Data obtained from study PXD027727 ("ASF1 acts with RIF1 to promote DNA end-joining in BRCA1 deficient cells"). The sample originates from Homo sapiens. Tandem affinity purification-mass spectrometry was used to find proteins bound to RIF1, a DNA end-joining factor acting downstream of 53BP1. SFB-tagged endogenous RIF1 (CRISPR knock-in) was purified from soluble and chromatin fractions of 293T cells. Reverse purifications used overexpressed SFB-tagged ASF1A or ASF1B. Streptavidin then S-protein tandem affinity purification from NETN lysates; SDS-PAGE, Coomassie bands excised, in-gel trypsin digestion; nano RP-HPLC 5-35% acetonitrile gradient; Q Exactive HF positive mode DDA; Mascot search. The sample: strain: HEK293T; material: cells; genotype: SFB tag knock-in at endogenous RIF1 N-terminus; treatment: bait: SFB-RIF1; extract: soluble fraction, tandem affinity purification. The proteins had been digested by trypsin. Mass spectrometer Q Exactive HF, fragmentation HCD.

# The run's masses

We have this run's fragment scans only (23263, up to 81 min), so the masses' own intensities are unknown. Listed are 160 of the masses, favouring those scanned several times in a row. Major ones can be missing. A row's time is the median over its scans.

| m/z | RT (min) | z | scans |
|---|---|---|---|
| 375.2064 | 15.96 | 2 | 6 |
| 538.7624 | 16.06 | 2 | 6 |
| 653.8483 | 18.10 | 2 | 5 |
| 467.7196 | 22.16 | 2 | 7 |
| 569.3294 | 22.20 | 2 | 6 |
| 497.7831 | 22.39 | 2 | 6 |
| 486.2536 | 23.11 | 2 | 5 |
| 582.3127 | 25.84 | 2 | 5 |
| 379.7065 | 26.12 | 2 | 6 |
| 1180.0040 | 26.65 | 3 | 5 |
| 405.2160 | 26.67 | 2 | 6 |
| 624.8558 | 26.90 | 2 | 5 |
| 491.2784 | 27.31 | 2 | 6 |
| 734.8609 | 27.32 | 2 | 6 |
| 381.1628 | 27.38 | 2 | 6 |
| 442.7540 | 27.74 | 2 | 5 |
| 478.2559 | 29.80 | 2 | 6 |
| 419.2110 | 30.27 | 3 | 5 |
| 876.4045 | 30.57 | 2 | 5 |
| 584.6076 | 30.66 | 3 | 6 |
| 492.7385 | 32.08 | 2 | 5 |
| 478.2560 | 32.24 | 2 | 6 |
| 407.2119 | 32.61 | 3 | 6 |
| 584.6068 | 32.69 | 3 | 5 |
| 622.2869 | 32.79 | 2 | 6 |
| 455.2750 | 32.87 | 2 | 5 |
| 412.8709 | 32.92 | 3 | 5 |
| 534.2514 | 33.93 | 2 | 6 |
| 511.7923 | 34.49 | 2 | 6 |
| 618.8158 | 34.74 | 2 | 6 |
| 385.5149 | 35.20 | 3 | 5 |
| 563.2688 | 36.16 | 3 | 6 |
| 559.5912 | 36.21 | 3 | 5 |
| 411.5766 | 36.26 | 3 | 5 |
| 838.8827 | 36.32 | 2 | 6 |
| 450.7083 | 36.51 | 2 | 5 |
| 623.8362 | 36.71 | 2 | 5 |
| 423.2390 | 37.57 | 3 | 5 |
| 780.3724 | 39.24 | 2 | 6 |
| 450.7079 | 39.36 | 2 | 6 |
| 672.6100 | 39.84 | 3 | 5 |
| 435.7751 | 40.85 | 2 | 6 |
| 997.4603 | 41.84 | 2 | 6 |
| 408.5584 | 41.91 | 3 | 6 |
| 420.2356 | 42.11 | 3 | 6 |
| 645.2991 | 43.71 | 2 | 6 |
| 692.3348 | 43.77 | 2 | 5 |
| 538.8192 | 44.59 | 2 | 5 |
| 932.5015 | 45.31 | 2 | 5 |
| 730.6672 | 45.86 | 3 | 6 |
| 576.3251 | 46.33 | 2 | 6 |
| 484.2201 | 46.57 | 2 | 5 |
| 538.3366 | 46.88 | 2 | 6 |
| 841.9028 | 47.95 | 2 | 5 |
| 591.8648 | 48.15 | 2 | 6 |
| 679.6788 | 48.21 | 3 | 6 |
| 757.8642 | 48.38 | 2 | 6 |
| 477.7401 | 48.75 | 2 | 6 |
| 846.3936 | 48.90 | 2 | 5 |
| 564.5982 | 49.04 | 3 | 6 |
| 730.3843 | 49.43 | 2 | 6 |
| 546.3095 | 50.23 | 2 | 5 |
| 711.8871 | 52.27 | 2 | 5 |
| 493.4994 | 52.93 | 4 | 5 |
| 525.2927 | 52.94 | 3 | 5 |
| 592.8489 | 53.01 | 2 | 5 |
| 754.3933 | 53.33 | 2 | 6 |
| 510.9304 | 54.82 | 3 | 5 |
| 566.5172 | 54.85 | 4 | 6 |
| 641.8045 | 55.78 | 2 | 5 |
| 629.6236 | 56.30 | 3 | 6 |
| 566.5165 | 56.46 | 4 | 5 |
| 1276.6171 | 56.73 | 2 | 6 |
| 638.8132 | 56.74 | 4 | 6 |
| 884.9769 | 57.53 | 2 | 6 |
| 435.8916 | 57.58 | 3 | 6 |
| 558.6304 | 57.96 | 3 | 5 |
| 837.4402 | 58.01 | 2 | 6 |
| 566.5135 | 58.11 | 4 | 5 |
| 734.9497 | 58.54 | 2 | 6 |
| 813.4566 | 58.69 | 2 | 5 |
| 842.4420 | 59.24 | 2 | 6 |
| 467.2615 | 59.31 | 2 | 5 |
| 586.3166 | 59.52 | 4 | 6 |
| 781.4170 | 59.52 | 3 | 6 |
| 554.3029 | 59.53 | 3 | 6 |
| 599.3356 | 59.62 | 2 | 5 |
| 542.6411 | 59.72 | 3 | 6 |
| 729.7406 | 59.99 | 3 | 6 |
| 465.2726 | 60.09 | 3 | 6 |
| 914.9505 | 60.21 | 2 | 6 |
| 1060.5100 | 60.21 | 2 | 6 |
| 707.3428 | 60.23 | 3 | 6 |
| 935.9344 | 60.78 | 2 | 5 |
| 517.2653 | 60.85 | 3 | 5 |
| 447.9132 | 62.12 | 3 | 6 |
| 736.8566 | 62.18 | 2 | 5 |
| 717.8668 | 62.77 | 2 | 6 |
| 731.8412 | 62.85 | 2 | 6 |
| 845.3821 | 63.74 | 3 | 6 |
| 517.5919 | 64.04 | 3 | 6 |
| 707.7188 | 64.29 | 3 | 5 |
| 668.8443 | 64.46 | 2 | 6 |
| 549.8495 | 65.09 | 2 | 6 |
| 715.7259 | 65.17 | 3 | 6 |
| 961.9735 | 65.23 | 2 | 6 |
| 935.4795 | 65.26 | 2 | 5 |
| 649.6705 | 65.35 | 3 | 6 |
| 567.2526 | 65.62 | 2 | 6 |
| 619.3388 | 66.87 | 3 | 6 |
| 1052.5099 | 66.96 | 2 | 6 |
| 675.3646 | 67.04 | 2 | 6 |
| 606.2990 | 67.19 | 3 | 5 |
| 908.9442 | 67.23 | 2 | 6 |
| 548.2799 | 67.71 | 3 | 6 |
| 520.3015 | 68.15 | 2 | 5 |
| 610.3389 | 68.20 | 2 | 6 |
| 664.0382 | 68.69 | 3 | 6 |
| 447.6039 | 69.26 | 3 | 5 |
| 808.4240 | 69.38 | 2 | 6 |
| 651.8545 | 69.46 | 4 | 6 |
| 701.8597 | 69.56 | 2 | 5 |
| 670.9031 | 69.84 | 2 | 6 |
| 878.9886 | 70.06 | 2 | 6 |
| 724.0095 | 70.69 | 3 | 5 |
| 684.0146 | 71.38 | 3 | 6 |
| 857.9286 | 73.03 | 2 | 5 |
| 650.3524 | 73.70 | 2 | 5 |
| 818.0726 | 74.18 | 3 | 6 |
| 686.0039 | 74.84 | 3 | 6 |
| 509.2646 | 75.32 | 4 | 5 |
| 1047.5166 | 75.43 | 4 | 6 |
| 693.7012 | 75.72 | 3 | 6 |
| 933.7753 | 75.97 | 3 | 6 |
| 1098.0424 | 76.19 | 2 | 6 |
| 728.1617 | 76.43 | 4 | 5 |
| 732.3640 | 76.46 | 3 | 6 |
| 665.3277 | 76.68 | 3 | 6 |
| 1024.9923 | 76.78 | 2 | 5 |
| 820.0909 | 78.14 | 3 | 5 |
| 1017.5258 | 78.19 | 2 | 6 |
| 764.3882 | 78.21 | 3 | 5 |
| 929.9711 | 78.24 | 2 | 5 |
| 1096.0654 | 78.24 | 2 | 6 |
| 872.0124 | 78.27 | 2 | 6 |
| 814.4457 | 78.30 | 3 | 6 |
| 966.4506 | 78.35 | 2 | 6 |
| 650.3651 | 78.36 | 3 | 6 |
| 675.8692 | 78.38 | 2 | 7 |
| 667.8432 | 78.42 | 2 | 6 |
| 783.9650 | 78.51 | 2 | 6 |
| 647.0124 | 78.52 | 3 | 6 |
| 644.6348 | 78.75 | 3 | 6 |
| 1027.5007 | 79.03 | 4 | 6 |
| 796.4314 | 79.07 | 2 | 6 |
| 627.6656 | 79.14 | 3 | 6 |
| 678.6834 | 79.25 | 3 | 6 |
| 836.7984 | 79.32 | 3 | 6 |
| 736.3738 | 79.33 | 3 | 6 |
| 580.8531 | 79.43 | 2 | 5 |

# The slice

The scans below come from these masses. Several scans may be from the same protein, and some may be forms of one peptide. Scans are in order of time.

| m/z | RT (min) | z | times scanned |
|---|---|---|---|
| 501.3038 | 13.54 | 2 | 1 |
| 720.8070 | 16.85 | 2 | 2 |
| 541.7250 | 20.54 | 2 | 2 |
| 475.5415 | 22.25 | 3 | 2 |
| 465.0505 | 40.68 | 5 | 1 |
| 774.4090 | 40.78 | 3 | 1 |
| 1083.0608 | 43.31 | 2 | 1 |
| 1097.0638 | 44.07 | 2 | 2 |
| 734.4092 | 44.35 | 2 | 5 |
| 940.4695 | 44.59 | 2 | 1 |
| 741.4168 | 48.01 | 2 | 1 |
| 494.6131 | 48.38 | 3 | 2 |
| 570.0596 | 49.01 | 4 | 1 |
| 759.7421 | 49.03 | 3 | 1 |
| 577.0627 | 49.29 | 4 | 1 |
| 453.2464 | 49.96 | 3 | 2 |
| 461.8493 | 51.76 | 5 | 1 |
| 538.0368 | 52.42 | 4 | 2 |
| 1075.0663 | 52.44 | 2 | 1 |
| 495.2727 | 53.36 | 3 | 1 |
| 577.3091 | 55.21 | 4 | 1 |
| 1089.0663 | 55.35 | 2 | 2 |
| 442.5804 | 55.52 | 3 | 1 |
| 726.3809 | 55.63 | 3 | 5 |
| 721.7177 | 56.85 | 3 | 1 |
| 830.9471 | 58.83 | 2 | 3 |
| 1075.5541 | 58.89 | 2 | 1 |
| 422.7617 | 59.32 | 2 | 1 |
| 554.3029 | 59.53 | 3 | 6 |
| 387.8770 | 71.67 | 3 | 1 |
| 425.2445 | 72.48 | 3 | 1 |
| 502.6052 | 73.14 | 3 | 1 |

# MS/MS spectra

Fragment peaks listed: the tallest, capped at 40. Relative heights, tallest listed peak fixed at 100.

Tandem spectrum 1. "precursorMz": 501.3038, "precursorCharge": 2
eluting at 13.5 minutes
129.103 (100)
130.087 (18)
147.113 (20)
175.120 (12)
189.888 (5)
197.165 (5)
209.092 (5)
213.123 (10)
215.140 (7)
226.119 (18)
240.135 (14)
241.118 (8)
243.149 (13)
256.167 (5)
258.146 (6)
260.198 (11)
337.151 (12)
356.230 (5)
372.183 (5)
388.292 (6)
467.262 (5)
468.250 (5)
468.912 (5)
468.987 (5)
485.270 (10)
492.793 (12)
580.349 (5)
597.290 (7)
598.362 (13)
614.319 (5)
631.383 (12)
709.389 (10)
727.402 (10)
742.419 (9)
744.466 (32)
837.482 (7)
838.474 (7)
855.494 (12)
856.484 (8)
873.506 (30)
Likeliest peptide: KELENKLK
ID confidence: 98%
Fragment assignments: 147.113 y1, 260.198 y2, 388.292 y3, 631.383 y5, 744.466 y6, 873.506 y7, 258.146 b2, 614.319 b5, 742.419 b6, 855.494 b7, 129.103 y1-18, 130.087 y1-17, 856.484 y7-17, 240.135 b2-18, 241.118 b2-17, 597.290 b5-17, 837.482 b7-18, 838.474 b7-17, 492.793 precursor-17^2, 243.149 internal NK, 356.230 internal NKL

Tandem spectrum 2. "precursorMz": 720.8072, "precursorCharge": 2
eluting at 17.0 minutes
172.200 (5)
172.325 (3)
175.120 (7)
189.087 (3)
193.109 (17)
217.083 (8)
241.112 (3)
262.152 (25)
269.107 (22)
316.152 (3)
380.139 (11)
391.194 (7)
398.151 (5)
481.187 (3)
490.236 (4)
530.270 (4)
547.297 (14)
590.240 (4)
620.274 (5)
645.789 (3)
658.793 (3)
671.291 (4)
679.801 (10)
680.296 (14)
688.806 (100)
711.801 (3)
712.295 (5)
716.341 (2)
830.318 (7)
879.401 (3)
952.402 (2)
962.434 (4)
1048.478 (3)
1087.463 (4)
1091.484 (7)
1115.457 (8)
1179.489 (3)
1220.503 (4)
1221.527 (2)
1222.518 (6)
Likeliest peptide: HMEM(ox)YADRESR
ID confidence: 99%
Fragment assignments: 175.120 y1, 262.152 y2, 391.194 y3, 547.297 y4, 269.107 b2, 398.151 b3, 530.270 y4-17, 716.341 y6-17, 879.401 y7-17, 380.139 b3-18, 481.187 b4-64, 830.318 b7-64, 1115.457 b9-64, 241.112 a2, 688.806 precursor-64^2, 711.801 precursor-18^2, 712.295 precursor-17^2

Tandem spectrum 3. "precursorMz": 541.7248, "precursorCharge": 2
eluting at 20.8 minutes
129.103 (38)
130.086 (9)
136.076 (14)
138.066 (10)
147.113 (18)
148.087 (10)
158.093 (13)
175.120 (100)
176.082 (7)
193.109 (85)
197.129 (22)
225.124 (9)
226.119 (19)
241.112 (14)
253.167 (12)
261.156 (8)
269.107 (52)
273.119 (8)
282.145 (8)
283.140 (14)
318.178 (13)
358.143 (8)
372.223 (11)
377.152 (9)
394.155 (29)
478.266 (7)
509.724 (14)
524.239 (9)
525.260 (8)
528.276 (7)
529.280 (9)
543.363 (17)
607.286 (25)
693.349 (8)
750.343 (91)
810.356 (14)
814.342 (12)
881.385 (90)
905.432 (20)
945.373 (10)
Likeliest peptide: HME(me)M(ox)YADR
ID confidence: 90%
Fragment assignments: 175.120 y1, 814.342 y6, 269.107 b2, 158.093 y1-17, 273.119 y2-17, 607.286 y5-64, 750.343 y6-64, 881.385 y7-64, 394.155 b3-18, 241.112 a2, 509.724 precursor-64^2, 136.076 imm(Y)

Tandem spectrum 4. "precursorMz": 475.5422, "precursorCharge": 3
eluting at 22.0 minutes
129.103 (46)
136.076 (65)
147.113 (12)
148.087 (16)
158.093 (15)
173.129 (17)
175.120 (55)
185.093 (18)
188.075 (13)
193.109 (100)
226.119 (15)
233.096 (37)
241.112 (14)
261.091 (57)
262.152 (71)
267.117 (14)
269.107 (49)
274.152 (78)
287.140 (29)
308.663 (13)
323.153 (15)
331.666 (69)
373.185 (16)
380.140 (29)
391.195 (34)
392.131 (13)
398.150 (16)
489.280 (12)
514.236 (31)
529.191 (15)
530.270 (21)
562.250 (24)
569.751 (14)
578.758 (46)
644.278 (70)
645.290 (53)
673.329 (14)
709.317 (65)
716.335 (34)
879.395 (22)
Against scan 2, the neutral mass is about 16.00 Da lighter. Recurring here: that scan's b2, b3, y1, y2 and y3.
Likeliest peptide: HMEMYADRESR
ID confidence: 99%
Fragment assignments: 175.120 y1, 262.152 y2, 391.195 y3, 274.152 y4^2, 331.666 y5^2, 514.236 y8^2, 578.758 y9^2, 644.278 y10^2, 269.107 b2, 398.150 b3, 529.191 b4, 158.093 y1-17, 373.185 y3-18, 530.270 y4-17, 323.153 y5-17^2, 716.335 y6-17, 879.395 y7-17, 569.751 y9-18^2, 380.140 b3-18, 241.112 a2, 233.096 internal ME-28, 261.091 internal ME, 392.131 internal MEM, 136.076 imm(Y)

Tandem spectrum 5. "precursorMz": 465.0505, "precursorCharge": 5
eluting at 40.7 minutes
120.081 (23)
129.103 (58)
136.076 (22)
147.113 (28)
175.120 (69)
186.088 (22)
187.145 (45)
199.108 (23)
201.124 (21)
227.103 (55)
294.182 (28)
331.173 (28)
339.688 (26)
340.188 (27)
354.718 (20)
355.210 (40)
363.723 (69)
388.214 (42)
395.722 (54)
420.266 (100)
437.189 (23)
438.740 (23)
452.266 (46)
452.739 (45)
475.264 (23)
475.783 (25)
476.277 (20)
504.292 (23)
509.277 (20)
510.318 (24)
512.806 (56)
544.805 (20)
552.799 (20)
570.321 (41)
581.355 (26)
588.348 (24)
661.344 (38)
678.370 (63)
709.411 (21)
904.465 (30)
Likeliest peptide: KIHNANPELTDGQIQAM(ox)LRR
ID confidence: 90%
Fragment assignments: 175.120 y1, 395.722 y6^2, 452.266 y7^2, 544.805 y9^2, 678.370 b6, 339.688 b6^2, 388.214 b7^2, 904.465 b8, 452.739 b8^2, 509.277 b9^2, 363.723 y6-64^2, 420.266 y7-64^2, 512.806 y9-64^2, 661.344 b6-17, 331.173 b6-17^2, 340.188 internal PEL, 437.189 internal HNAN

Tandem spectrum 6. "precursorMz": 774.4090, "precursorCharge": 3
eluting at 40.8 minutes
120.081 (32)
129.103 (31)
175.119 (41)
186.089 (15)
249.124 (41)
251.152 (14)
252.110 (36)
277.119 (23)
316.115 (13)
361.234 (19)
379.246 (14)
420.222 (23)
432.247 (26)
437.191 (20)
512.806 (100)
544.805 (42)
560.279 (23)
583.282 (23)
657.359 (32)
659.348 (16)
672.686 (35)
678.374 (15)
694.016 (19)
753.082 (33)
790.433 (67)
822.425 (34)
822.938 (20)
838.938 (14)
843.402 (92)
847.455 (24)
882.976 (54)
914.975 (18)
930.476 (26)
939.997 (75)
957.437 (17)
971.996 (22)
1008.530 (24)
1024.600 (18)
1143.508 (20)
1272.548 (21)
The same neutral mass as scan 5, at another charge and at about the same time. The peaks in common include scan 5's b6, y1 and y9^2.
Likeliest peptide: KIHNANPELTDGQIQAM(ox)LRR
ID confidence: 90%
Fragment assignments: 175.119 y1, 790.433 y6, 544.805 y9^2, 822.425 y14^2, 914.975 y16^2, 971.996 y17^2, 694.016 y18^3, 379.246 b3, 678.374 b6, 1024.600 y9-64, 512.806 y9-64^2, 882.976 y16-64^2, 939.997 y17-64^2, 361.234 b3-18, 753.082 precursor-64^3, 437.191 internal HNAN
Probable co-eluting peptide: FEEEGNPYYSSAR, charge 2, m/z 774.84; its peaks: 277.119 b2, 420.222 y4, 583.282 y5, 843.402 y7, 1143.508 y10, 1272.548 y11

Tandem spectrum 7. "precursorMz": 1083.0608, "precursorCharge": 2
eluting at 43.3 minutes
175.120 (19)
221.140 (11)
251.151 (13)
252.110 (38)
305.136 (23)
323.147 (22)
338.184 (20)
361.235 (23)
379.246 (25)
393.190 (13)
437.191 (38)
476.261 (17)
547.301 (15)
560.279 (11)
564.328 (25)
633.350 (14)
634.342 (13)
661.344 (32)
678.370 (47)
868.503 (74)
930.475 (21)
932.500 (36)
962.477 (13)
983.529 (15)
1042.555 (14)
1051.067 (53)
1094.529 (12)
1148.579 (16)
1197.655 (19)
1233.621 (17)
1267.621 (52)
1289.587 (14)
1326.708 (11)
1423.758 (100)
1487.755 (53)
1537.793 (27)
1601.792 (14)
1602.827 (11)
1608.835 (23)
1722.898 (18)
Against scan 6, the neutral mass is about 156.10 Da lighter. Shared peaks include that scan's b3, b6 and y1. Shifted by that mass: scan 6's y6 to 634.342 (y5 here).
Likeliest peptide: KIHNANPELTDGQIQAM(ox)LR
ID confidence: 90%
Fragment assignments: 175.120 y1, 634.342 y5, 932.500 y8, 1148.579 y10, 1487.755 y13, 1601.792 y14, 962.477 y17^2, 379.246 b3, 564.328 b5, 678.370 b6, 1233.621 b11, 868.503 y8-64, 983.529 y9-64, 1197.655 y11-64, 1326.708 y12-64, 1423.758 y13-64, 1537.793 y14-64, 1608.835 y15-64, 930.475 y17-64^2, 361.235 b3-18, 476.261 b4-17, 547.301 b5-17, 661.344 b6-17, 1051.067 precursor-64^2, 323.147 internal HNA, 437.191 internal HNAN

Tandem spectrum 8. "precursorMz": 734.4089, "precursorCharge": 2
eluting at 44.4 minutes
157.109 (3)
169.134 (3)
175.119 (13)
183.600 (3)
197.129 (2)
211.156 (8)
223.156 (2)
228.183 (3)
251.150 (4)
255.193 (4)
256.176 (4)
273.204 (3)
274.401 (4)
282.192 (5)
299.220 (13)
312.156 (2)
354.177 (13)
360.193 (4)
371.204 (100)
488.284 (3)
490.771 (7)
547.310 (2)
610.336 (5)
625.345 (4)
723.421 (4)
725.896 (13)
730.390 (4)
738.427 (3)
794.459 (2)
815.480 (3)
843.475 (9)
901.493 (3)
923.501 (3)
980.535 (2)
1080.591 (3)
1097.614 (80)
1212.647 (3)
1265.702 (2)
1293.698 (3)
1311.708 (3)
Likeliest peptide: RVDPVYIHLAER
ID confidence: 99%
Fragment assignments: 175.119 y1, 488.284 y4, 625.345 y5, 738.427 y6, 901.493 y7, 1097.614 y9, 1212.647 y10, 1311.708 y11, 256.176 b2, 371.204 b3, 730.390 b6, 843.475 b7, 980.535 b8, 490.771 b8^2, 547.310 b9^2, 1293.698 b11, 157.109 y1-18, 1080.591 y9-17, 354.177 b3-17, 228.183 a2, 815.480 a7, 1265.702 a11, 725.896 precursor-17^2, 169.134 internal PV-28, 197.129 internal PV, 223.156 internal IH-28, 251.150 internal IH, 312.156 internal VDP, 360.193 internal PVY, 610.336 internal PVYIH, 723.421 internal PVYIHL

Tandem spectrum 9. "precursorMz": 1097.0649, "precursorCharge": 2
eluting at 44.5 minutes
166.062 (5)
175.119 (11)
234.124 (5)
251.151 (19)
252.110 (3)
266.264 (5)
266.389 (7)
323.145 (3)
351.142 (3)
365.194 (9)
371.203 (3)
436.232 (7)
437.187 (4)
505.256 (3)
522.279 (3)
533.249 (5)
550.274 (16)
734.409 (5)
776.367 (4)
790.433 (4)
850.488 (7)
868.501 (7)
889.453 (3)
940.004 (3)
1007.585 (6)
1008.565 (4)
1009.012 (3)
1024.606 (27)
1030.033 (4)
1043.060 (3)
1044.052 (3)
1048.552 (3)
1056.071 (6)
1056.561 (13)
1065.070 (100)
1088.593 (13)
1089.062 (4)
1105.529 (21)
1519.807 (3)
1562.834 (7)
Against scan 6, this peptide measures about 128.09 Da lighter. Shared peaks include that scan's y1 and y6. Moved by the same mass: scan 6's b3 to 251.151 (b2 here), b6 to 550.274 (b5 here).
Likeliest peptide: IHNANPELTDGQIQAM(ox)LRR
ID confidence: 99%
Fragment assignments: 175.119 y1, 790.433 y6, 1088.593 y9, 251.151 b2, 365.194 b3, 436.232 b4, 550.274 b5, 776.367 b7, 889.453 b8, 1105.529 b10, 1024.606 y9-64, 533.249 b5-17, 522.279 a5, 1065.070 precursor-64^2, 323.145 internal HNA, 437.187 internal HNAN

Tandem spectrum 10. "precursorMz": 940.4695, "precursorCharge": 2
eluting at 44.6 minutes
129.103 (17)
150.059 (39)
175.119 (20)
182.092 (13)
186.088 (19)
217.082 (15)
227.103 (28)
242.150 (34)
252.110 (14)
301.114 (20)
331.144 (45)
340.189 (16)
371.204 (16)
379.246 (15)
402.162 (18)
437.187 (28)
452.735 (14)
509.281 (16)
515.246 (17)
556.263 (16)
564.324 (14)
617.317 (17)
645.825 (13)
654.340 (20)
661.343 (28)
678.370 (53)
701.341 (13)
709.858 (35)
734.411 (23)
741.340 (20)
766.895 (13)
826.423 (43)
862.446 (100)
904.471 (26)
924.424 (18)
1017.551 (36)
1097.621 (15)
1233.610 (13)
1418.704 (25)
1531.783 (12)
Against scan 7, the neutral mass is about 285.18 Da lighter. Shared peaks include scan 7's b3, b5, b6 and b11.
Likeliest peptide: KIHNANPELTDGQIQAM
ID confidence: 99%
Fragment assignments: 150.059 y1, 379.246 b3, 564.324 b5, 678.370 b6, 904.471 b8, 452.735 b8^2, 1017.551 b9, 509.281 b9^2, 1233.610 b11, 617.317 b11^2, 645.825 b12^2, 1418.704 b13, 709.858 b13^2, 1531.783 b14, 331.144 y3-18, 661.343 b6-17, 701.341 b13-17^2, 301.114 internal DGQ, 340.189 internal PEL, 402.162 internal TDGQ, 437.187 internal HNAN, 556.263 internal PELTD

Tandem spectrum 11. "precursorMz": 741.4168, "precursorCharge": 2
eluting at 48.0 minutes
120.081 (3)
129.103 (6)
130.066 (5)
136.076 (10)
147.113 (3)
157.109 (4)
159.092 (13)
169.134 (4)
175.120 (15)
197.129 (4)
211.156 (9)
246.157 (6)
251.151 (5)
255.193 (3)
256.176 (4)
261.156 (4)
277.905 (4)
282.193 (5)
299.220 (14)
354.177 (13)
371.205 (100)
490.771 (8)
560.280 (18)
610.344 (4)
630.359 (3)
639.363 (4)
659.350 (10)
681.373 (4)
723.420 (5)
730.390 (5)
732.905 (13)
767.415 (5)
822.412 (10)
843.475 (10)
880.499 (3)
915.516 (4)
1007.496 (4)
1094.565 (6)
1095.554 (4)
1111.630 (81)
Against scan 8, the neutral mass is about 14.02 Da heavier. Shared peaks include that scan's b2, b3, b6, b7, b8^2 and y1. Shifted by that mass: scan 8's y5 to 639.363, y7 to 915.516, y9 to 1111.630.
Likeliest peptide: RVDPVYIHLAE(me)R
ID confidence: 85%
Close rivals: something unlisted [15%]
Fragment assignments: 175.120 y1, 639.363 y5, 915.516 y7, 1111.630 y9, 256.176 b2, 371.205 b3, 730.390 b6, 843.475 b7, 490.771 b8^2, 157.109 y1-18, 354.177 b3-17, 732.905 precursor-17^2, 169.134 internal PV-28, 197.129 internal PV, 251.151 internal IH, 723.420 internal PVYIHL, 136.076 imm(Y)

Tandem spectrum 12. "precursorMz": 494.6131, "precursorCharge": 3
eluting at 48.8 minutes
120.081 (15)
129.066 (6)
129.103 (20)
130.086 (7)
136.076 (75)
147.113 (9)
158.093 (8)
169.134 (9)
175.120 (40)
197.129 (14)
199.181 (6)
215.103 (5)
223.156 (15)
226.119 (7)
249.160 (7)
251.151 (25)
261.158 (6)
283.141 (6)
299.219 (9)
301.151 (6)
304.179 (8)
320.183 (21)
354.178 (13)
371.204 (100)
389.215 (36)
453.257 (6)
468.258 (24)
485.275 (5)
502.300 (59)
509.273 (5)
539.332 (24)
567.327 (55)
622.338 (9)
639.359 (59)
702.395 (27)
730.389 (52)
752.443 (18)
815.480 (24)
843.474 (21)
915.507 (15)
Same neutral mass as scan 11, in a different charge state. Shared peaks include that scan's b3, b6, b7, y1, y5 and y7.
Likeliest peptide: RVDPVYIHLAE(me)R
ID confidence: 90%
Fragment assignments: 175.120 y1, 389.215 y3, 502.300 y4, 639.359 y5, 320.183 y5^2, 752.443 y6, 915.507 y7, 371.204 b3, 468.258 b4, 567.327 b5, 730.389 b6, 843.474 b7, 158.093 y1-17, 301.151 y2-17, 485.275 y4-17, 622.338 y5-17, 354.178 b3-17, 226.119 b4-17^2, 539.332 a5, 702.395 a6, 815.480 a7, 169.134 internal PV-28, 197.129 internal PV, 215.103 internal VD, 223.156 internal IH-28, 251.151 internal IH, 136.076 imm(Y)

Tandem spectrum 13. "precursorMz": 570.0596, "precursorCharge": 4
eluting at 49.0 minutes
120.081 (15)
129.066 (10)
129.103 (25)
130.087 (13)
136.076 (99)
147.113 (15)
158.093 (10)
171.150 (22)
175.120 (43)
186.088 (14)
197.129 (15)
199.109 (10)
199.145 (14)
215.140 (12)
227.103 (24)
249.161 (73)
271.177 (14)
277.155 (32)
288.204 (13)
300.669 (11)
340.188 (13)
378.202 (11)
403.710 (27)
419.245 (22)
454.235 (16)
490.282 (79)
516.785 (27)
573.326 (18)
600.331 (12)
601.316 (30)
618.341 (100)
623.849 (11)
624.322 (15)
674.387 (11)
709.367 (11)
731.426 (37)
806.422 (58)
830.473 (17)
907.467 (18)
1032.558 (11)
Likeliest peptide: KKIHNANPELTDGQIQAMLR
ID confidence: 99%
Fragment assignments: 175.120 y1, 288.204 y2, 419.245 y3, 490.282 y4, 618.341 y5, 731.426 y6, 129.103 b2^2, 1032.558 b9, 516.785 b9^2, 573.326 b10^2, 623.849 b11^2, 158.093 y1-17, 271.177 y2-17, 601.316 y5-17, 186.088 internal NA, 197.129 internal LT-18, 199.109 internal PE-28, 215.140 internal LT, 227.103 internal PE, 340.188 internal PEL

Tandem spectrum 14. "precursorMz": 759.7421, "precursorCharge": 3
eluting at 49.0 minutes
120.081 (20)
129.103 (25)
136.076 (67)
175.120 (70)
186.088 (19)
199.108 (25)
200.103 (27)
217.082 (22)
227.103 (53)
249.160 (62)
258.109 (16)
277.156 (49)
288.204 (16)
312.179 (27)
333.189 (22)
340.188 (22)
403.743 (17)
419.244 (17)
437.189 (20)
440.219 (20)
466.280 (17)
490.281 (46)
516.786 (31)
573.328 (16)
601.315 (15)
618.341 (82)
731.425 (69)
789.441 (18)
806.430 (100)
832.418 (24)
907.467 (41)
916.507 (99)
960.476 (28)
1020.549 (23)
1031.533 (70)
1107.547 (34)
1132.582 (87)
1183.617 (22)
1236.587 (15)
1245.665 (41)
Same neutral mass as scan 13, at another charge and at about the same time. The peaks in common include scan 13's b9^2, b10^2, y1, y2, y3, y4, y5 and y6.
Likeliest peptide: KKIHNANPELTDGQIQAMLR
ID confidence: 99%
Fragment assignments: 175.120 y1, 288.204 y2, 419.244 y3, 490.281 y4, 618.341 y5, 731.425 y6, 916.507 y8, 1031.533 y9, 1132.582 y10, 1245.665 y11, 129.103 b2^2, 516.786 b9^2, 573.328 b10^2, 601.315 y5-17, 789.441 b7-17, 186.088 internal NA, 199.108 internal PE-28, 200.103 internal QA, 217.082 internal TD, 227.103 internal PE, 340.188 internal PEL, 437.189 internal HNAN

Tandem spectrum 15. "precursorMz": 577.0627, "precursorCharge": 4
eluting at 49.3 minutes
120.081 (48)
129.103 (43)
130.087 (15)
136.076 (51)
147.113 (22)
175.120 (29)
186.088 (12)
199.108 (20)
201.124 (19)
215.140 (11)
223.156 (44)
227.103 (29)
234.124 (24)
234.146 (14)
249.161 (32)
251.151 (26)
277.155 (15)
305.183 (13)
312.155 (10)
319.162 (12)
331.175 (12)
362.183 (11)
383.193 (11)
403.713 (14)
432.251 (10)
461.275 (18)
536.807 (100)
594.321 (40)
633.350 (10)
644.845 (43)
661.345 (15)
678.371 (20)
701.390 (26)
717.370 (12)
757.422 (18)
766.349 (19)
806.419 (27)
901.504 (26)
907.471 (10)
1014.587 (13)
Against scan 6, this peptide measures about 15.98 Da lighter. Shared peaks include scan 6's b6 and y1. Shifted by that mass, divided by the ion's charge: scan 6's y9^2 to 536.807.
Likeliest peptide: KIHNANPELTDGQIQAMLRR
ID confidence: 90%
Fragment assignments: 175.120 y1, 536.807 y9^2, 594.321 y10^2, 644.845 y11^2, 701.390 y12^2, 678.371 b6, 661.345 b6-17, 331.175 b6-17^2

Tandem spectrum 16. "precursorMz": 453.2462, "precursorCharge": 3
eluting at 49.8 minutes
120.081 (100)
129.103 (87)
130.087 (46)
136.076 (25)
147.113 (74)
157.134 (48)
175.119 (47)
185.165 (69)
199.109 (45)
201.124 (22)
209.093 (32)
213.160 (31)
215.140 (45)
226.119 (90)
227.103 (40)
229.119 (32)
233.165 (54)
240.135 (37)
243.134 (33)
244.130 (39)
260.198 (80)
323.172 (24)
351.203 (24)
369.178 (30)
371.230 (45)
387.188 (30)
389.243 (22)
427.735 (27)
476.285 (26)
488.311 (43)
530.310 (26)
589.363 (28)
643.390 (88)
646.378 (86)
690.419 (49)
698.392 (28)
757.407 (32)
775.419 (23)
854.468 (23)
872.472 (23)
Likeliest peptide: GSVLEPEGTVEIK
ID confidence: 99%
Fragment assignments: 147.113 y1, 260.198 y2, 389.243 y3, 488.311 y4, 589.363 y5, 646.378 y6, 775.419 y7, 872.472 y8, 244.130 b3, 129.103 y1-18, 130.087 y1-17, 371.230 y3-18, 757.407 y7-18, 854.468 y8-18, 427.735 y8-18^2, 226.119 b3-18, 387.188 internal EGTV

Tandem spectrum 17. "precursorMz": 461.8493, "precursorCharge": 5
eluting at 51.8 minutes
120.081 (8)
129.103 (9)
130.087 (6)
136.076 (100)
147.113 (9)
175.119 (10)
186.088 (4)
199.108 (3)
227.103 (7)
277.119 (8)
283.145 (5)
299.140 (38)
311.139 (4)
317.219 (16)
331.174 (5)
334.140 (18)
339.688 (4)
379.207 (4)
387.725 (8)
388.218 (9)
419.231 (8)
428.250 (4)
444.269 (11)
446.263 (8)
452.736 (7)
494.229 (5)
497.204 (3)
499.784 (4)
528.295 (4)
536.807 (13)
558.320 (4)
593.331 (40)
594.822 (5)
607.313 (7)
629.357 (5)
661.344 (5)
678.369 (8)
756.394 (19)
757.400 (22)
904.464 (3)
Same neutral mass as scan 15, in a different charge state, but 2 min later. The peaks in common include scan 15's b6, y1 and y9^2.
Likeliest peptide: KIHNANPELTDGQIQAMLRR
ID confidence: 90%
Fragment assignments: 175.119 y1, 387.725 y6^2, 444.269 y7^2, 536.807 y9^2, 678.369 b6, 339.688 b6^2, 388.218 b7^2, 904.464 b8, 452.736 b8^2, 558.320 y4-17, 629.357 y5-17, 499.784 y8-17^2, 528.295 y9-17^2, 661.344 b6-17, 331.174 b6-17^2, 379.207 b7-18^2

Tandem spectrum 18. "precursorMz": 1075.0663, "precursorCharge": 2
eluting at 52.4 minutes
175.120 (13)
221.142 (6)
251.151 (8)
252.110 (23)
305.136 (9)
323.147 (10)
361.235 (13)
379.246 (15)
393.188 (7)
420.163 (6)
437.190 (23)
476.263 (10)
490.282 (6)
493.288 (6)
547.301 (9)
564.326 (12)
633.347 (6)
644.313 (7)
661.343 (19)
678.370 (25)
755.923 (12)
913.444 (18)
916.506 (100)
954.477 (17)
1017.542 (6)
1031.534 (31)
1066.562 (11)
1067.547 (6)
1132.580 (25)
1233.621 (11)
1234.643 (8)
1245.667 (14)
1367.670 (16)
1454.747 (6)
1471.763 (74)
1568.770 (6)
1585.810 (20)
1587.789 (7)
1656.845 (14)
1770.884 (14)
Relative to scan 7, the neutral mass is about 15.99 Da lighter. The peaks in common include scan 7's b3, b5, b6, b11 and y1. Shifted by that mass, divided by the ion's charge: that scan's y8 to 916.506, y10 to 1132.580, y13 to 1471.763, y14 to 1585.810, y17^2 to 954.477.
Likeliest peptide: KIHNANPELTDGQIQAMLR
ID confidence: 99%
Fragment assignments: 175.120 y1, 490.282 y4, 916.506 y8, 1031.534 y9, 1132.580 y10, 1245.667 y11, 1471.763 y13, 1585.810 y14, 1656.845 y15, 1770.884 y16, 954.477 y17^2, 379.246 b3, 493.288 b4, 564.326 b5, 678.370 b6, 1017.542 b9, 1233.621 b11, 1454.747 y13-17, 1568.770 y14-17, 361.235 b3-18, 476.263 b4-17, 547.301 b5-17, 661.343 b6-17, 1066.562 precursor-17^2, 251.151 internal IH, 252.110 internal HN, 323.147 internal HNA, 437.190 internal HNAN

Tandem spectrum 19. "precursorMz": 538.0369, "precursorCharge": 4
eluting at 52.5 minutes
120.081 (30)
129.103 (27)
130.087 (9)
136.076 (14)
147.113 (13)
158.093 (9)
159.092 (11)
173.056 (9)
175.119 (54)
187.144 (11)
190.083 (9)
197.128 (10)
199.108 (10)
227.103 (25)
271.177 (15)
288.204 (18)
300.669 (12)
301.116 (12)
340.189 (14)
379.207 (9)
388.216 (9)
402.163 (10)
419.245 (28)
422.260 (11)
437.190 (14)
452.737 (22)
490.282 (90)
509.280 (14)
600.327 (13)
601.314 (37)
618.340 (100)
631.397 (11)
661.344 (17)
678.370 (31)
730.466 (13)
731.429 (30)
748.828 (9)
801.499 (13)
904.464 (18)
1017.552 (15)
The same neutral mass as scan 18, at another charge and at about the same time. Recurring here: scan 18's b6, b9, y1 and y4.
Likeliest peptide: KIHNANPELTDGQIQAMLR
ID confidence: 99%
Fragment assignments: 175.119 y1, 288.204 y2, 419.245 y3, 490.282 y4, 618.340 y5, 731.429 y6, 678.370 b6, 388.216 b7^2, 904.464 b8, 452.737 b8^2, 1017.552 b9, 509.280 b9^2, 158.093 y1-17, 271.177 y2-17, 601.314 y5-17, 661.344 b6-17, 379.207 b7-18^2, 173.056 internal DG, 199.108 internal PE-28, 227.103 internal PE, 301.116 internal DGQ, 340.189 internal PEL, 402.163 internal TDGQ, 437.190 internal HNAN

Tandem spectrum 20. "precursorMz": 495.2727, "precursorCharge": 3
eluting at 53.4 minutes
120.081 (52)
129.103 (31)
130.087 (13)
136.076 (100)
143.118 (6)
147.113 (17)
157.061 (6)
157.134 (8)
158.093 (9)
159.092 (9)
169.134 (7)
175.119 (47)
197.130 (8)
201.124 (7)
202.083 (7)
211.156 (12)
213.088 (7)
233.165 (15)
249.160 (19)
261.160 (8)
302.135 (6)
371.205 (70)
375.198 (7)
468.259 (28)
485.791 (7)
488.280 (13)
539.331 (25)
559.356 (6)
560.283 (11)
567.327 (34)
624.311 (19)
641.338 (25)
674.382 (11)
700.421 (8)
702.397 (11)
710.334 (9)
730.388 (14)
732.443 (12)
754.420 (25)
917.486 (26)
Relative to scan 8, the neutral mass is about 15.99 Da heavier. The peaks in common include that scan's b3, b6, y1 and y4. Shifted by that mass: scan 8's y5 to 641.338, y6 to 754.420, y7 to 917.486.
Likeliest peptide: RVDPVYIH(ox)LAER
ID confidence: 90%
Fragment assignments: 175.119 y1, 375.198 y3, 488.280 y4, 641.338 y5, 754.420 y6, 917.486 y7, 371.205 b3, 468.259 b4, 567.327 b5, 730.388 b6, 158.093 y1-17, 624.311 y5-17, 539.331 a5, 702.397 a6, 169.134 internal PV-28, 197.130 internal PV, 213.088 internal DP, 136.076 imm(Y)

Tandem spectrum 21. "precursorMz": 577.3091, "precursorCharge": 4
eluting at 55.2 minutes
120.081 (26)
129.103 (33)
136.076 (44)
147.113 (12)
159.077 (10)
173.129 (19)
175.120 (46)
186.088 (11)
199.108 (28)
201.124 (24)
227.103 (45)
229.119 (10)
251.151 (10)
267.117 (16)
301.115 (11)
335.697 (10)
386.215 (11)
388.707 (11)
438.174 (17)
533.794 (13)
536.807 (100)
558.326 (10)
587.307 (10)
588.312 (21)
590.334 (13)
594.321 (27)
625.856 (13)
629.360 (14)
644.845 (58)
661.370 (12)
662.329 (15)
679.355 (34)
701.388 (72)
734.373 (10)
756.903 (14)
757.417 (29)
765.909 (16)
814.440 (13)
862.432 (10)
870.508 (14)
Compared with scan 15, this peptide measures about 0.99 Da heavier. Shared peaks include that scan's y1, y9^2, y10^2, y11^2 and y12^2. Moved by the same mass: scan 15's b6 to 679.355.
Likeliest peptide: KIHN(deam)ANPELTDGQIQAMLRR
ID confidence: 55%
Close rivals: KIHNAN(deam)PELTDGQIQAMLRR [30%]; something unlisted [15%]
Fragment assignments (first sequence): 175.120 y1, 536.807 y9^2, 594.321 y10^2, 644.845 y11^2, 701.388 y12^2, 765.909 y13^2, 814.440 y14^2, 679.355 b6, 388.707 b7^2, 629.360 y5-17, 757.417 y6-17, 870.508 y7-17, 756.903 y13-18^2, 662.329 b6-17, 186.088 internal AN, 199.108 internal PE-28, 227.103 internal PE, 251.151 internal IH, 301.115 internal N(deam)AN, 438.174 internal HN(deam)AN

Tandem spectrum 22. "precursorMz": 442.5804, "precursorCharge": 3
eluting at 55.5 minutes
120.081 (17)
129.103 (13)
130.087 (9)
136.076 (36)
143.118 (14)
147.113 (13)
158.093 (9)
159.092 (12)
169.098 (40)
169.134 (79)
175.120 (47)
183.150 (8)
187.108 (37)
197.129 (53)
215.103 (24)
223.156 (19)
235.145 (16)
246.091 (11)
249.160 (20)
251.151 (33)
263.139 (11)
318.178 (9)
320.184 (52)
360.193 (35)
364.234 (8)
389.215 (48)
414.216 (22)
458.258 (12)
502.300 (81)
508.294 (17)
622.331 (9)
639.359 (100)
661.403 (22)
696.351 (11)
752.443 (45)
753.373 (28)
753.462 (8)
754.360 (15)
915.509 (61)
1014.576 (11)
Compared with scan 12, this peptide measures about 156.10 Da lighter. Recurring here: that scan's y1, y3, y4, y5, y5^2, y6 and y7. Moved by the same mass: that scan's b3 to 215.103 (b2 here).
Likeliest peptide: VDPVYIHLAE(me)R
ID confidence: 90%
Fragment assignments: 175.120 y1, 318.178 y2, 389.215 y3, 502.300 y4, 639.359 y5, 320.184 y5^2, 752.443 y6, 915.509 y7, 458.258 y7^2, 1014.576 y8, 215.103 b2, 158.093 y1-17, 622.331 y5-17, 187.108 a2, 169.134 internal PV-28, 197.129 internal PV, 223.156 internal IH-28, 235.145 internal VY-28, 251.151 internal IH, 263.139 internal VY, 360.193 internal PVY, 364.234 internal IHL, 414.216 internal YIH, 136.076 imm(Y)

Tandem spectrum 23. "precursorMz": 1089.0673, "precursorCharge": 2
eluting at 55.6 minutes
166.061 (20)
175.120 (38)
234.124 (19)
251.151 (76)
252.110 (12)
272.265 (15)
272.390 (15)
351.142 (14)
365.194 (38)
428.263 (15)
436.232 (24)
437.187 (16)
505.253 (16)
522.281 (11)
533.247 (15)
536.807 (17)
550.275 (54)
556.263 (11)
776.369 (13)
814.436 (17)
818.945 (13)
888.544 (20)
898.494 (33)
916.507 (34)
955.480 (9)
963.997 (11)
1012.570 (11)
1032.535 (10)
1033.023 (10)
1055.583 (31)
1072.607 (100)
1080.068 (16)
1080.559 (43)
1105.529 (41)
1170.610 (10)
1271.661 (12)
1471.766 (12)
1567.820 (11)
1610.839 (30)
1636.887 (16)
Compared with scan 9, this peptide measures about 16.00 Da lighter. The peaks in common include scan 9's b2, b3, b4, b5, b7, b10 and y1. Moved by the same mass: that scan's y9 to 1072.607.
Likeliest peptide: IHNANPELTDGQIQAMLRR
ID confidence: 90%
Fragment assignments: 175.120 y1, 1072.607 y9, 536.807 y9^2, 814.436 y14^2, 963.997 y17^2, 1032.535 y18^2, 251.151 b2, 365.194 b3, 436.232 b4, 550.275 b5, 776.369 b7, 1105.529 b10, 1055.583 y9-17, 1170.610 y10-17, 1271.661 y11-17, 1610.839 y14-17, 955.480 y17-17^2, 533.247 b5-17, 522.281 a5, 1080.068 precursor-18^2, 1080.559 precursor-17^2, 252.110 internal HN, 437.187 internal HNAN, 556.263 internal PELTD

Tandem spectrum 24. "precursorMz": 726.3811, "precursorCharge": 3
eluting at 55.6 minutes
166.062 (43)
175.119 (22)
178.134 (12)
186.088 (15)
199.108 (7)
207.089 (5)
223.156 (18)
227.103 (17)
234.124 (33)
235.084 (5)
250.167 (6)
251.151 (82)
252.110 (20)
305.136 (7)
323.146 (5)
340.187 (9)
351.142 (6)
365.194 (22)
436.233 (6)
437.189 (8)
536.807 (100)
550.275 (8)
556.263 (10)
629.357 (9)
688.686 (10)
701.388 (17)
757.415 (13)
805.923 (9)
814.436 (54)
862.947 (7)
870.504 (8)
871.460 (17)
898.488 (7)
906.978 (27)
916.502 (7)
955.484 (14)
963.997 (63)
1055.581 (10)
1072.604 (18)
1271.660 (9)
Same neutral mass as scan 23, in a different charge state and at about the same time. Recurring here: that scan's b3, b4, b5, y1, y9, y9^2, y14^2 and y17^2.
Likeliest peptide: IHNANPELTDGQIQAMLRR
ID confidence: 90%
Fragment assignments: 175.119 y1, 1072.604 y9, 536.807 y9^2, 701.388 y12^2, 814.436 y14^2, 871.460 y15^2, 906.978 y16^2, 963.997 y17^2, 688.686 y18^3, 251.151 b2, 365.194 b3, 436.233 b4, 550.275 b5, 629.357 y5-17, 757.415 y6-17, 870.504 y7-17, 1055.581 y9-17, 1271.660 y11-17, 805.923 y14-17^2, 862.947 y15-17^2, 955.484 y17-17^2, 223.156 a2, 186.088 internal NA, 199.108 internal PE-28, 227.103 internal PE, 252.110 internal HN, 323.146 internal HNA, 340.187 internal PEL, 437.189 internal HNAN, 556.263 internal PELTD

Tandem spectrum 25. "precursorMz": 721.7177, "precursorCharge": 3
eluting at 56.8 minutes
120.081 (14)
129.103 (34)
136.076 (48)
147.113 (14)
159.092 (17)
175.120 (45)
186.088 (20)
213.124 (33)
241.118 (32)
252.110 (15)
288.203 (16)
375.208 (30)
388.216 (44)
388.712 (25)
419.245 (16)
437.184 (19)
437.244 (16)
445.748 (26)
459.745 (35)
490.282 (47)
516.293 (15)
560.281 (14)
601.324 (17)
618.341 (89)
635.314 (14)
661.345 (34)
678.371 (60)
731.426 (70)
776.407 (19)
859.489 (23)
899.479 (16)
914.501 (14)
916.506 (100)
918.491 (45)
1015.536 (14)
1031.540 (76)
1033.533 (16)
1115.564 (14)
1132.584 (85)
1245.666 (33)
Against scan 19, this peptide measures about 14.01 Da heavier. Shared peaks include that scan's b6, b7^2, y1, y2, y3, y4, y5 and y6. Moved by the same mass, divided by the ion's charge: that scan's b8 to 918.491, b8^2 to 459.745, b9^2 to 516.293.
Likeliest peptide: KIHNANPE(me)LTDGQIQAMLR
ID confidence: 90%
Fragment assignments: 175.120 y1, 288.203 y2, 419.245 y3, 490.282 y4, 618.341 y5, 731.426 y6, 859.489 y7, 916.506 y8, 1031.540 y9, 1132.584 y10, 1245.666 y11, 678.371 b6, 388.216 b7^2, 918.491 b8, 459.745 b8^2, 516.293 b9^2, 899.479 y8-17, 661.345 b6-17, 186.088 internal NA, 213.124 internal PE(me)-28, 241.118 internal PE(me), 252.110 internal HN

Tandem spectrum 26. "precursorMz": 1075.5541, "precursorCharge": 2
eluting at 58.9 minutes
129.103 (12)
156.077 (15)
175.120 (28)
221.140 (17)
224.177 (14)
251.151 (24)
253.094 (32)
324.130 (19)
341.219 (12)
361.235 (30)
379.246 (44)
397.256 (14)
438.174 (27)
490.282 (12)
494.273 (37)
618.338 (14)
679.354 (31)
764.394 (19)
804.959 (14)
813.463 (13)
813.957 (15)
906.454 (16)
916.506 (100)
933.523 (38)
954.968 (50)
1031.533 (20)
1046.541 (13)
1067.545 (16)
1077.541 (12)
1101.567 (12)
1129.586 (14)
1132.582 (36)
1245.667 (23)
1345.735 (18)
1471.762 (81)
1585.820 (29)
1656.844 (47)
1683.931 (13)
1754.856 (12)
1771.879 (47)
Compared with scan 19, this peptide measures about 0.98 Da heavier. The peaks in common include that scan's y1, y4 and y5. Moved by the same mass: scan 19's b6 to 679.354.
Likeliest peptide: KIHN(deam)ANPELTDGQIQAMLR
ID confidence: 98%
Fragment assignments: 175.120 y1, 490.282 y4, 618.338 y5, 916.506 y8, 1031.533 y9, 1132.582 y10, 1245.667 y11, 1471.762 y13, 1656.844 y15, 1771.879 y16, 954.968 y17^2, 379.246 b3, 494.273 b4, 679.354 b6, 1754.856 y16-17, 224.177 b2-18, 361.235 b3-18, 1101.567 b10-18, 251.151 internal IH, 253.094 internal HN(deam), 324.130 internal HN(deam)A, 438.174 internal HN(deam)AN

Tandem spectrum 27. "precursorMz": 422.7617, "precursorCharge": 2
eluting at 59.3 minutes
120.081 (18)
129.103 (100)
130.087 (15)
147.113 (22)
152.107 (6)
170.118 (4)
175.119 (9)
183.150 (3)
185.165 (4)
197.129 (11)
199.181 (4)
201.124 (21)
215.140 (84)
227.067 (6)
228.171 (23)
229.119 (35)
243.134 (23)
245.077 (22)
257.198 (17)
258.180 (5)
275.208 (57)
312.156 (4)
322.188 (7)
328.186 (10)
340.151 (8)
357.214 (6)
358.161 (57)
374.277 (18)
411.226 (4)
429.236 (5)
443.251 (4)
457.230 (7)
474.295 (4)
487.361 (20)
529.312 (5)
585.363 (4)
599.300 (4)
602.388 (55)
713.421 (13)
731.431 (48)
Likeliest peptide: LEDLVKK
ID confidence: 99%
Fragment assignments: 147.113 y1, 275.208 y2, 374.277 y3, 487.361 y4, 602.388 y5, 731.431 y6, 243.134 b2, 358.161 b3, 129.103 y1-18, 130.087 y1-17, 257.198 y2-18, 258.180 y2-17, 585.363 y5-17, 713.421 y6-18, 357.214 y6-18^2, 340.151 b3-18, 215.140 a2, 201.124 internal DL-28, 227.067 internal ED-18, 228.171 internal VK, 229.119 internal DL, 245.077 internal ED, 328.186 internal DLV, 457.230 internal EDLV

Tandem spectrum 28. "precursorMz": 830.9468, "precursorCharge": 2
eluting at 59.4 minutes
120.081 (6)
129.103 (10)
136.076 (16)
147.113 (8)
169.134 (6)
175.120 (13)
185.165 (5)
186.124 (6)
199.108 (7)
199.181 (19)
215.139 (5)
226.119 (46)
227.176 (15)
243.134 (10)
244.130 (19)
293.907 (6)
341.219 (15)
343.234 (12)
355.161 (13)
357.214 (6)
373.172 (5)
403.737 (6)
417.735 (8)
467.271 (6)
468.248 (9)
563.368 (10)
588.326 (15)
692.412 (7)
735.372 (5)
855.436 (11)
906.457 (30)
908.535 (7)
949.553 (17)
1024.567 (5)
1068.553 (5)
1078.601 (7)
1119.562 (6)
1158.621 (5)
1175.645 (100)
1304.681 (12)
Compared with scan 16, this peptide measures about 303.16 Da heavier. Recurring here: scan 16's b3. Shifted by that mass: that scan's y2 to 563.368 (y4 here), y3 to 692.412 (y5 here), y6 to 949.553 (y8 here), y7 to 1078.601 (y9 here), y8 to 1175.645 (y10 here).
Likeliest peptide: GSVLEPEGTVEIKFR
ID confidence: 99%
Fragment assignments: 175.120 y1, 563.368 y4, 692.412 y5, 949.553 y8, 1078.601 y9, 1175.645 y10, 588.326 y10^2, 1304.681 y11, 244.130 b3, 357.214 b4, 1158.621 y10-17, 226.119 b3-18, 468.248 b5-18, 215.139 internal LE-28, 243.134 internal LE, 120.081 imm(F)

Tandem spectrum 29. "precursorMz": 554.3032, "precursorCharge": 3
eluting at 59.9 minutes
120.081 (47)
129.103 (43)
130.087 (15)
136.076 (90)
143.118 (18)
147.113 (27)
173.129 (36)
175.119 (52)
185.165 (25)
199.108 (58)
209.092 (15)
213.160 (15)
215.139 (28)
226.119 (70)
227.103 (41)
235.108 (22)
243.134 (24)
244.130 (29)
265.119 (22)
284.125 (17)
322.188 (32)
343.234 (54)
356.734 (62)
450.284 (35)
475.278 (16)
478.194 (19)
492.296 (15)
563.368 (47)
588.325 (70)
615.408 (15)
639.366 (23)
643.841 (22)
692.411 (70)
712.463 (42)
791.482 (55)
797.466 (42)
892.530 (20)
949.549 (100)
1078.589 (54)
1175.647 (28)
The same neutral mass as scan 28, at another charge. Shared peaks include scan 28's b3, y1, y4, y5, y8, y9, y10 and y10^2.
Likeliest peptide: GSVLEPEGTVEIKFR
ID confidence: 99%
Fragment assignments: 175.119 y1, 322.188 y2, 450.284 y3, 563.368 y4, 692.411 y5, 791.482 y6, 892.530 y7, 949.549 y8, 475.278 y8^2, 1078.589 y9, 1175.647 y10, 588.325 y10^2, 244.130 b3, 643.841 y11-18^2, 226.119 b3-18, 185.165 internal VL-28, 199.108 internal EP-28, 209.092 internal EP-18, 213.160 internal VL, 215.139 internal LE-28, 227.103 internal EP, 243.134 internal LE, 284.125 internal PEG, 120.081 imm(F)

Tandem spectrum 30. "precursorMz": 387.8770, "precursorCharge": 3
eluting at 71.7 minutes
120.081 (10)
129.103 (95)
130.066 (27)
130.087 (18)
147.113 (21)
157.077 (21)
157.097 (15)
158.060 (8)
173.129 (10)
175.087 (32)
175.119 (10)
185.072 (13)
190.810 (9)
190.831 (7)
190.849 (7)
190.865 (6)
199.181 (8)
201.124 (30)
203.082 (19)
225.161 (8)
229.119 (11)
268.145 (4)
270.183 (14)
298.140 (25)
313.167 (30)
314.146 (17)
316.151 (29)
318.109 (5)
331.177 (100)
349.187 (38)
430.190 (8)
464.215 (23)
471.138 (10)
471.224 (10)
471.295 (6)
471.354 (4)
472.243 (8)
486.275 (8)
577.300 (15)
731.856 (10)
Likeliest peptide: GVISDILDW(ox)K
ID confidence: 90%
Fragment assignments: 147.113 y1, 349.187 y2, 464.215 y3, 577.300 y4, 157.097 b2, 270.183 b3, 472.243 b5, 130.087 y1-17, 331.177 y2-18, 129.103 a2, 298.140 internal ISD-18, 316.151 internal ISD

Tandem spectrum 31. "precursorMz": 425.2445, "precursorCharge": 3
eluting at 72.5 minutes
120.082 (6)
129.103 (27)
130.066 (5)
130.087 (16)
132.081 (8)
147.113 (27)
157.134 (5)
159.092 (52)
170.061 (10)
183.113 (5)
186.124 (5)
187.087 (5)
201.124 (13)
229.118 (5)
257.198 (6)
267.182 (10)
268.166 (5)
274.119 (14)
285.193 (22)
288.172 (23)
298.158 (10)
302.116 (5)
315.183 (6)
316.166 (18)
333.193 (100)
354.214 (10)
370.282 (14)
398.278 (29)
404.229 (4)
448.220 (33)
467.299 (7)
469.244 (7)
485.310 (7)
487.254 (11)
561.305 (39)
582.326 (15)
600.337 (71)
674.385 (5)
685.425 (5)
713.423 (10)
Likeliest peptide: KGVISDILDWK
ID confidence: 99%
Fragment assignments: 147.113 y1, 333.193 y2, 448.220 y3, 561.305 y4, 674.385 y5, 186.124 b2, 285.193 b3, 398.278 b4, 485.310 b5, 600.337 b6, 713.423 b7, 129.103 y1-18, 130.087 y1-17, 315.183 y2-18, 316.166 y2-17, 267.182 b3-18, 268.166 b3-17, 467.299 b5-18, 582.326 b6-18, 257.198 a3, 370.282 a4, 685.425 a7, 183.113 internal IS-18, 201.124 internal IS, 229.118 internal DI, 274.119 internal DW-28, 302.116 internal DW, 159.092 imm(W)

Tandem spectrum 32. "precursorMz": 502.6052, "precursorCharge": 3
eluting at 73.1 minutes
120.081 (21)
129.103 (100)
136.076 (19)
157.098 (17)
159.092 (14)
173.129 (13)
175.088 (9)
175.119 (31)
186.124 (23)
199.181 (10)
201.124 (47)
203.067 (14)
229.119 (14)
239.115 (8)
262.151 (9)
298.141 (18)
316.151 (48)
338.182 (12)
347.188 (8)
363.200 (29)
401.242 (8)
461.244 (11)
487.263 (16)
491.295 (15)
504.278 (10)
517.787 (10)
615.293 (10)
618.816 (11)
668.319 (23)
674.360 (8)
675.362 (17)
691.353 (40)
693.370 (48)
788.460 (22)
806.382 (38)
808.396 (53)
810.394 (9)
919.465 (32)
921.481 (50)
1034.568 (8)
Relative to scan 30, the neutral mass is about 344.18 Da heavier. Recurring here: scan 30's b2. Moved by the same mass: scan 30's y1 to 491.295 (y4 here), y2 to 693.370 (y5 here), y3 to 808.396 (y6 here), y4 to 921.481 (y7 here).
Likeliest peptide: GVISDILDW(ox)KTSR
ID confidence: 90%
Fragment assignments: 175.119 y1, 262.151 y2, 363.200 y3, 491.295 y4, 693.370 y5, 347.188 y5^2, 808.396 y6, 921.481 y7, 461.244 y7^2, 1034.568 y8, 517.787 y8^2, 618.816 y10^2, 675.362 y11^2, 157.098 b2, 338.182 y5-18^2, 129.103 a2, 173.129 internal IS-28, 201.124 internal IS, 203.067 internal SD, 229.119 internal DI, 298.141 internal ISD-18, 316.151 internal ISD, 159.092 imm(W)

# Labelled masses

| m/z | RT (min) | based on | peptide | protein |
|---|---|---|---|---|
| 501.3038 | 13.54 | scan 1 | KELENKLK | ACACA |
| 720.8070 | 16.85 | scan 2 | HMEM(ox)YADRESR | ACACA |
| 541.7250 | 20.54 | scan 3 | HME(me)M(ox)YADR | ACACA |
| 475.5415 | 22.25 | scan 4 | HMEMYADRESR | ACACA |
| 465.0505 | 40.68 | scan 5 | KIHNANPELTDGQIQAM(ox)LRR | ACACA |
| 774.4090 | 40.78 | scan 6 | KIHNANPELTDGQIQAM(ox)LRR | ACACA |
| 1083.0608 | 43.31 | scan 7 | KIHNANPELTDGQIQAM(ox)LR | ACACA |
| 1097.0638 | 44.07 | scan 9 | IHNANPELTDGQIQAM(ox)LRR | ACACA |
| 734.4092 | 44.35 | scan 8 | RVDPVYIHLAER | ACACA |
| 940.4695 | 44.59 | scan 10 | KIHNANPELTDGQIQAM | ACACA |
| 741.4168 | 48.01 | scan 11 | RVDPVYIHLAE(me)R | ACACA |
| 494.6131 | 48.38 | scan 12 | RVDPVYIHLAE(me)R | ACACA |
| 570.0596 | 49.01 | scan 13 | KKIHNANPELTDGQIQAMLR | ACACA |
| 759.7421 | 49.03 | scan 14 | KKIHNANPELTDGQIQAMLR | ACACA |
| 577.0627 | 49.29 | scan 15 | KIHNANPELTDGQIQAMLRR | ACACA |
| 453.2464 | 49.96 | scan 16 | GSVLEPEGTVEIK | ACACA |
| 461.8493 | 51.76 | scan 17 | KIHNANPELTDGQIQAMLRR | ACACA |
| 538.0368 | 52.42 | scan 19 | KIHNANPELTDGQIQAMLR | ACACA |
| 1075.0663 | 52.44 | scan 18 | KIHNANPELTDGQIQAMLR | ACACA |
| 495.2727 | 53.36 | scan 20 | RVDPVYIH(ox)LAER | ACACA |
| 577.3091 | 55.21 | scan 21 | KIHN(deam)ANPELTDGQIQAMLRR (site uncertain) | ACACA |
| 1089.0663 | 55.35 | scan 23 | IHNANPELTDGQIQAMLRR | ACACA |
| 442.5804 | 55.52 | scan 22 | VDPVYIHLAE(me)R | ACACA |
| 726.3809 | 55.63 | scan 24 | IHNANPELTDGQIQAMLRR | ACACA |
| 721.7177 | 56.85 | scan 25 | KIHNANPE(me)LTDGQIQAMLR | ACACA |
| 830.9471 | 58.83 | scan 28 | GSVLEPEGTVEIKFR | ACACA |
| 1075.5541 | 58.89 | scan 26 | KIHN(deam)ANPELTDGQIQAMLR | ACACA |
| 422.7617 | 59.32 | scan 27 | LEDLVKK | ACACA (or a close relative) |
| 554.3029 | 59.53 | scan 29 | GSVLEPEGTVEIKFR | ACACA |
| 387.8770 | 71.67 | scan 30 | GVISDILDW(ox)K | ACACA |
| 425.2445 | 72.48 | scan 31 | KGVISDILDWK | ACACA |
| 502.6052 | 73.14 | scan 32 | GVISDILDW(ox)KTSR | ACACA |

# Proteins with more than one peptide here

- Scans 1, 2, 3, 4, 5, 6, 7, 8, 9, 10, 11, 12, 13, 14, 15, 16, 17, 18, 19, 20, 21, 22, 23, 24, 25, 26, 27, 28, 29, 30, 31 and 32: 16 peptides of Acetyl-CoA carboxylase 1 (ACACA, Q13085). These scans cover residues 2104-2129, 2139-2150, 2162-2169, 2199-2212 and 2224-2250 of its 2346 residues. 1 of the peptides could also come from a close relative.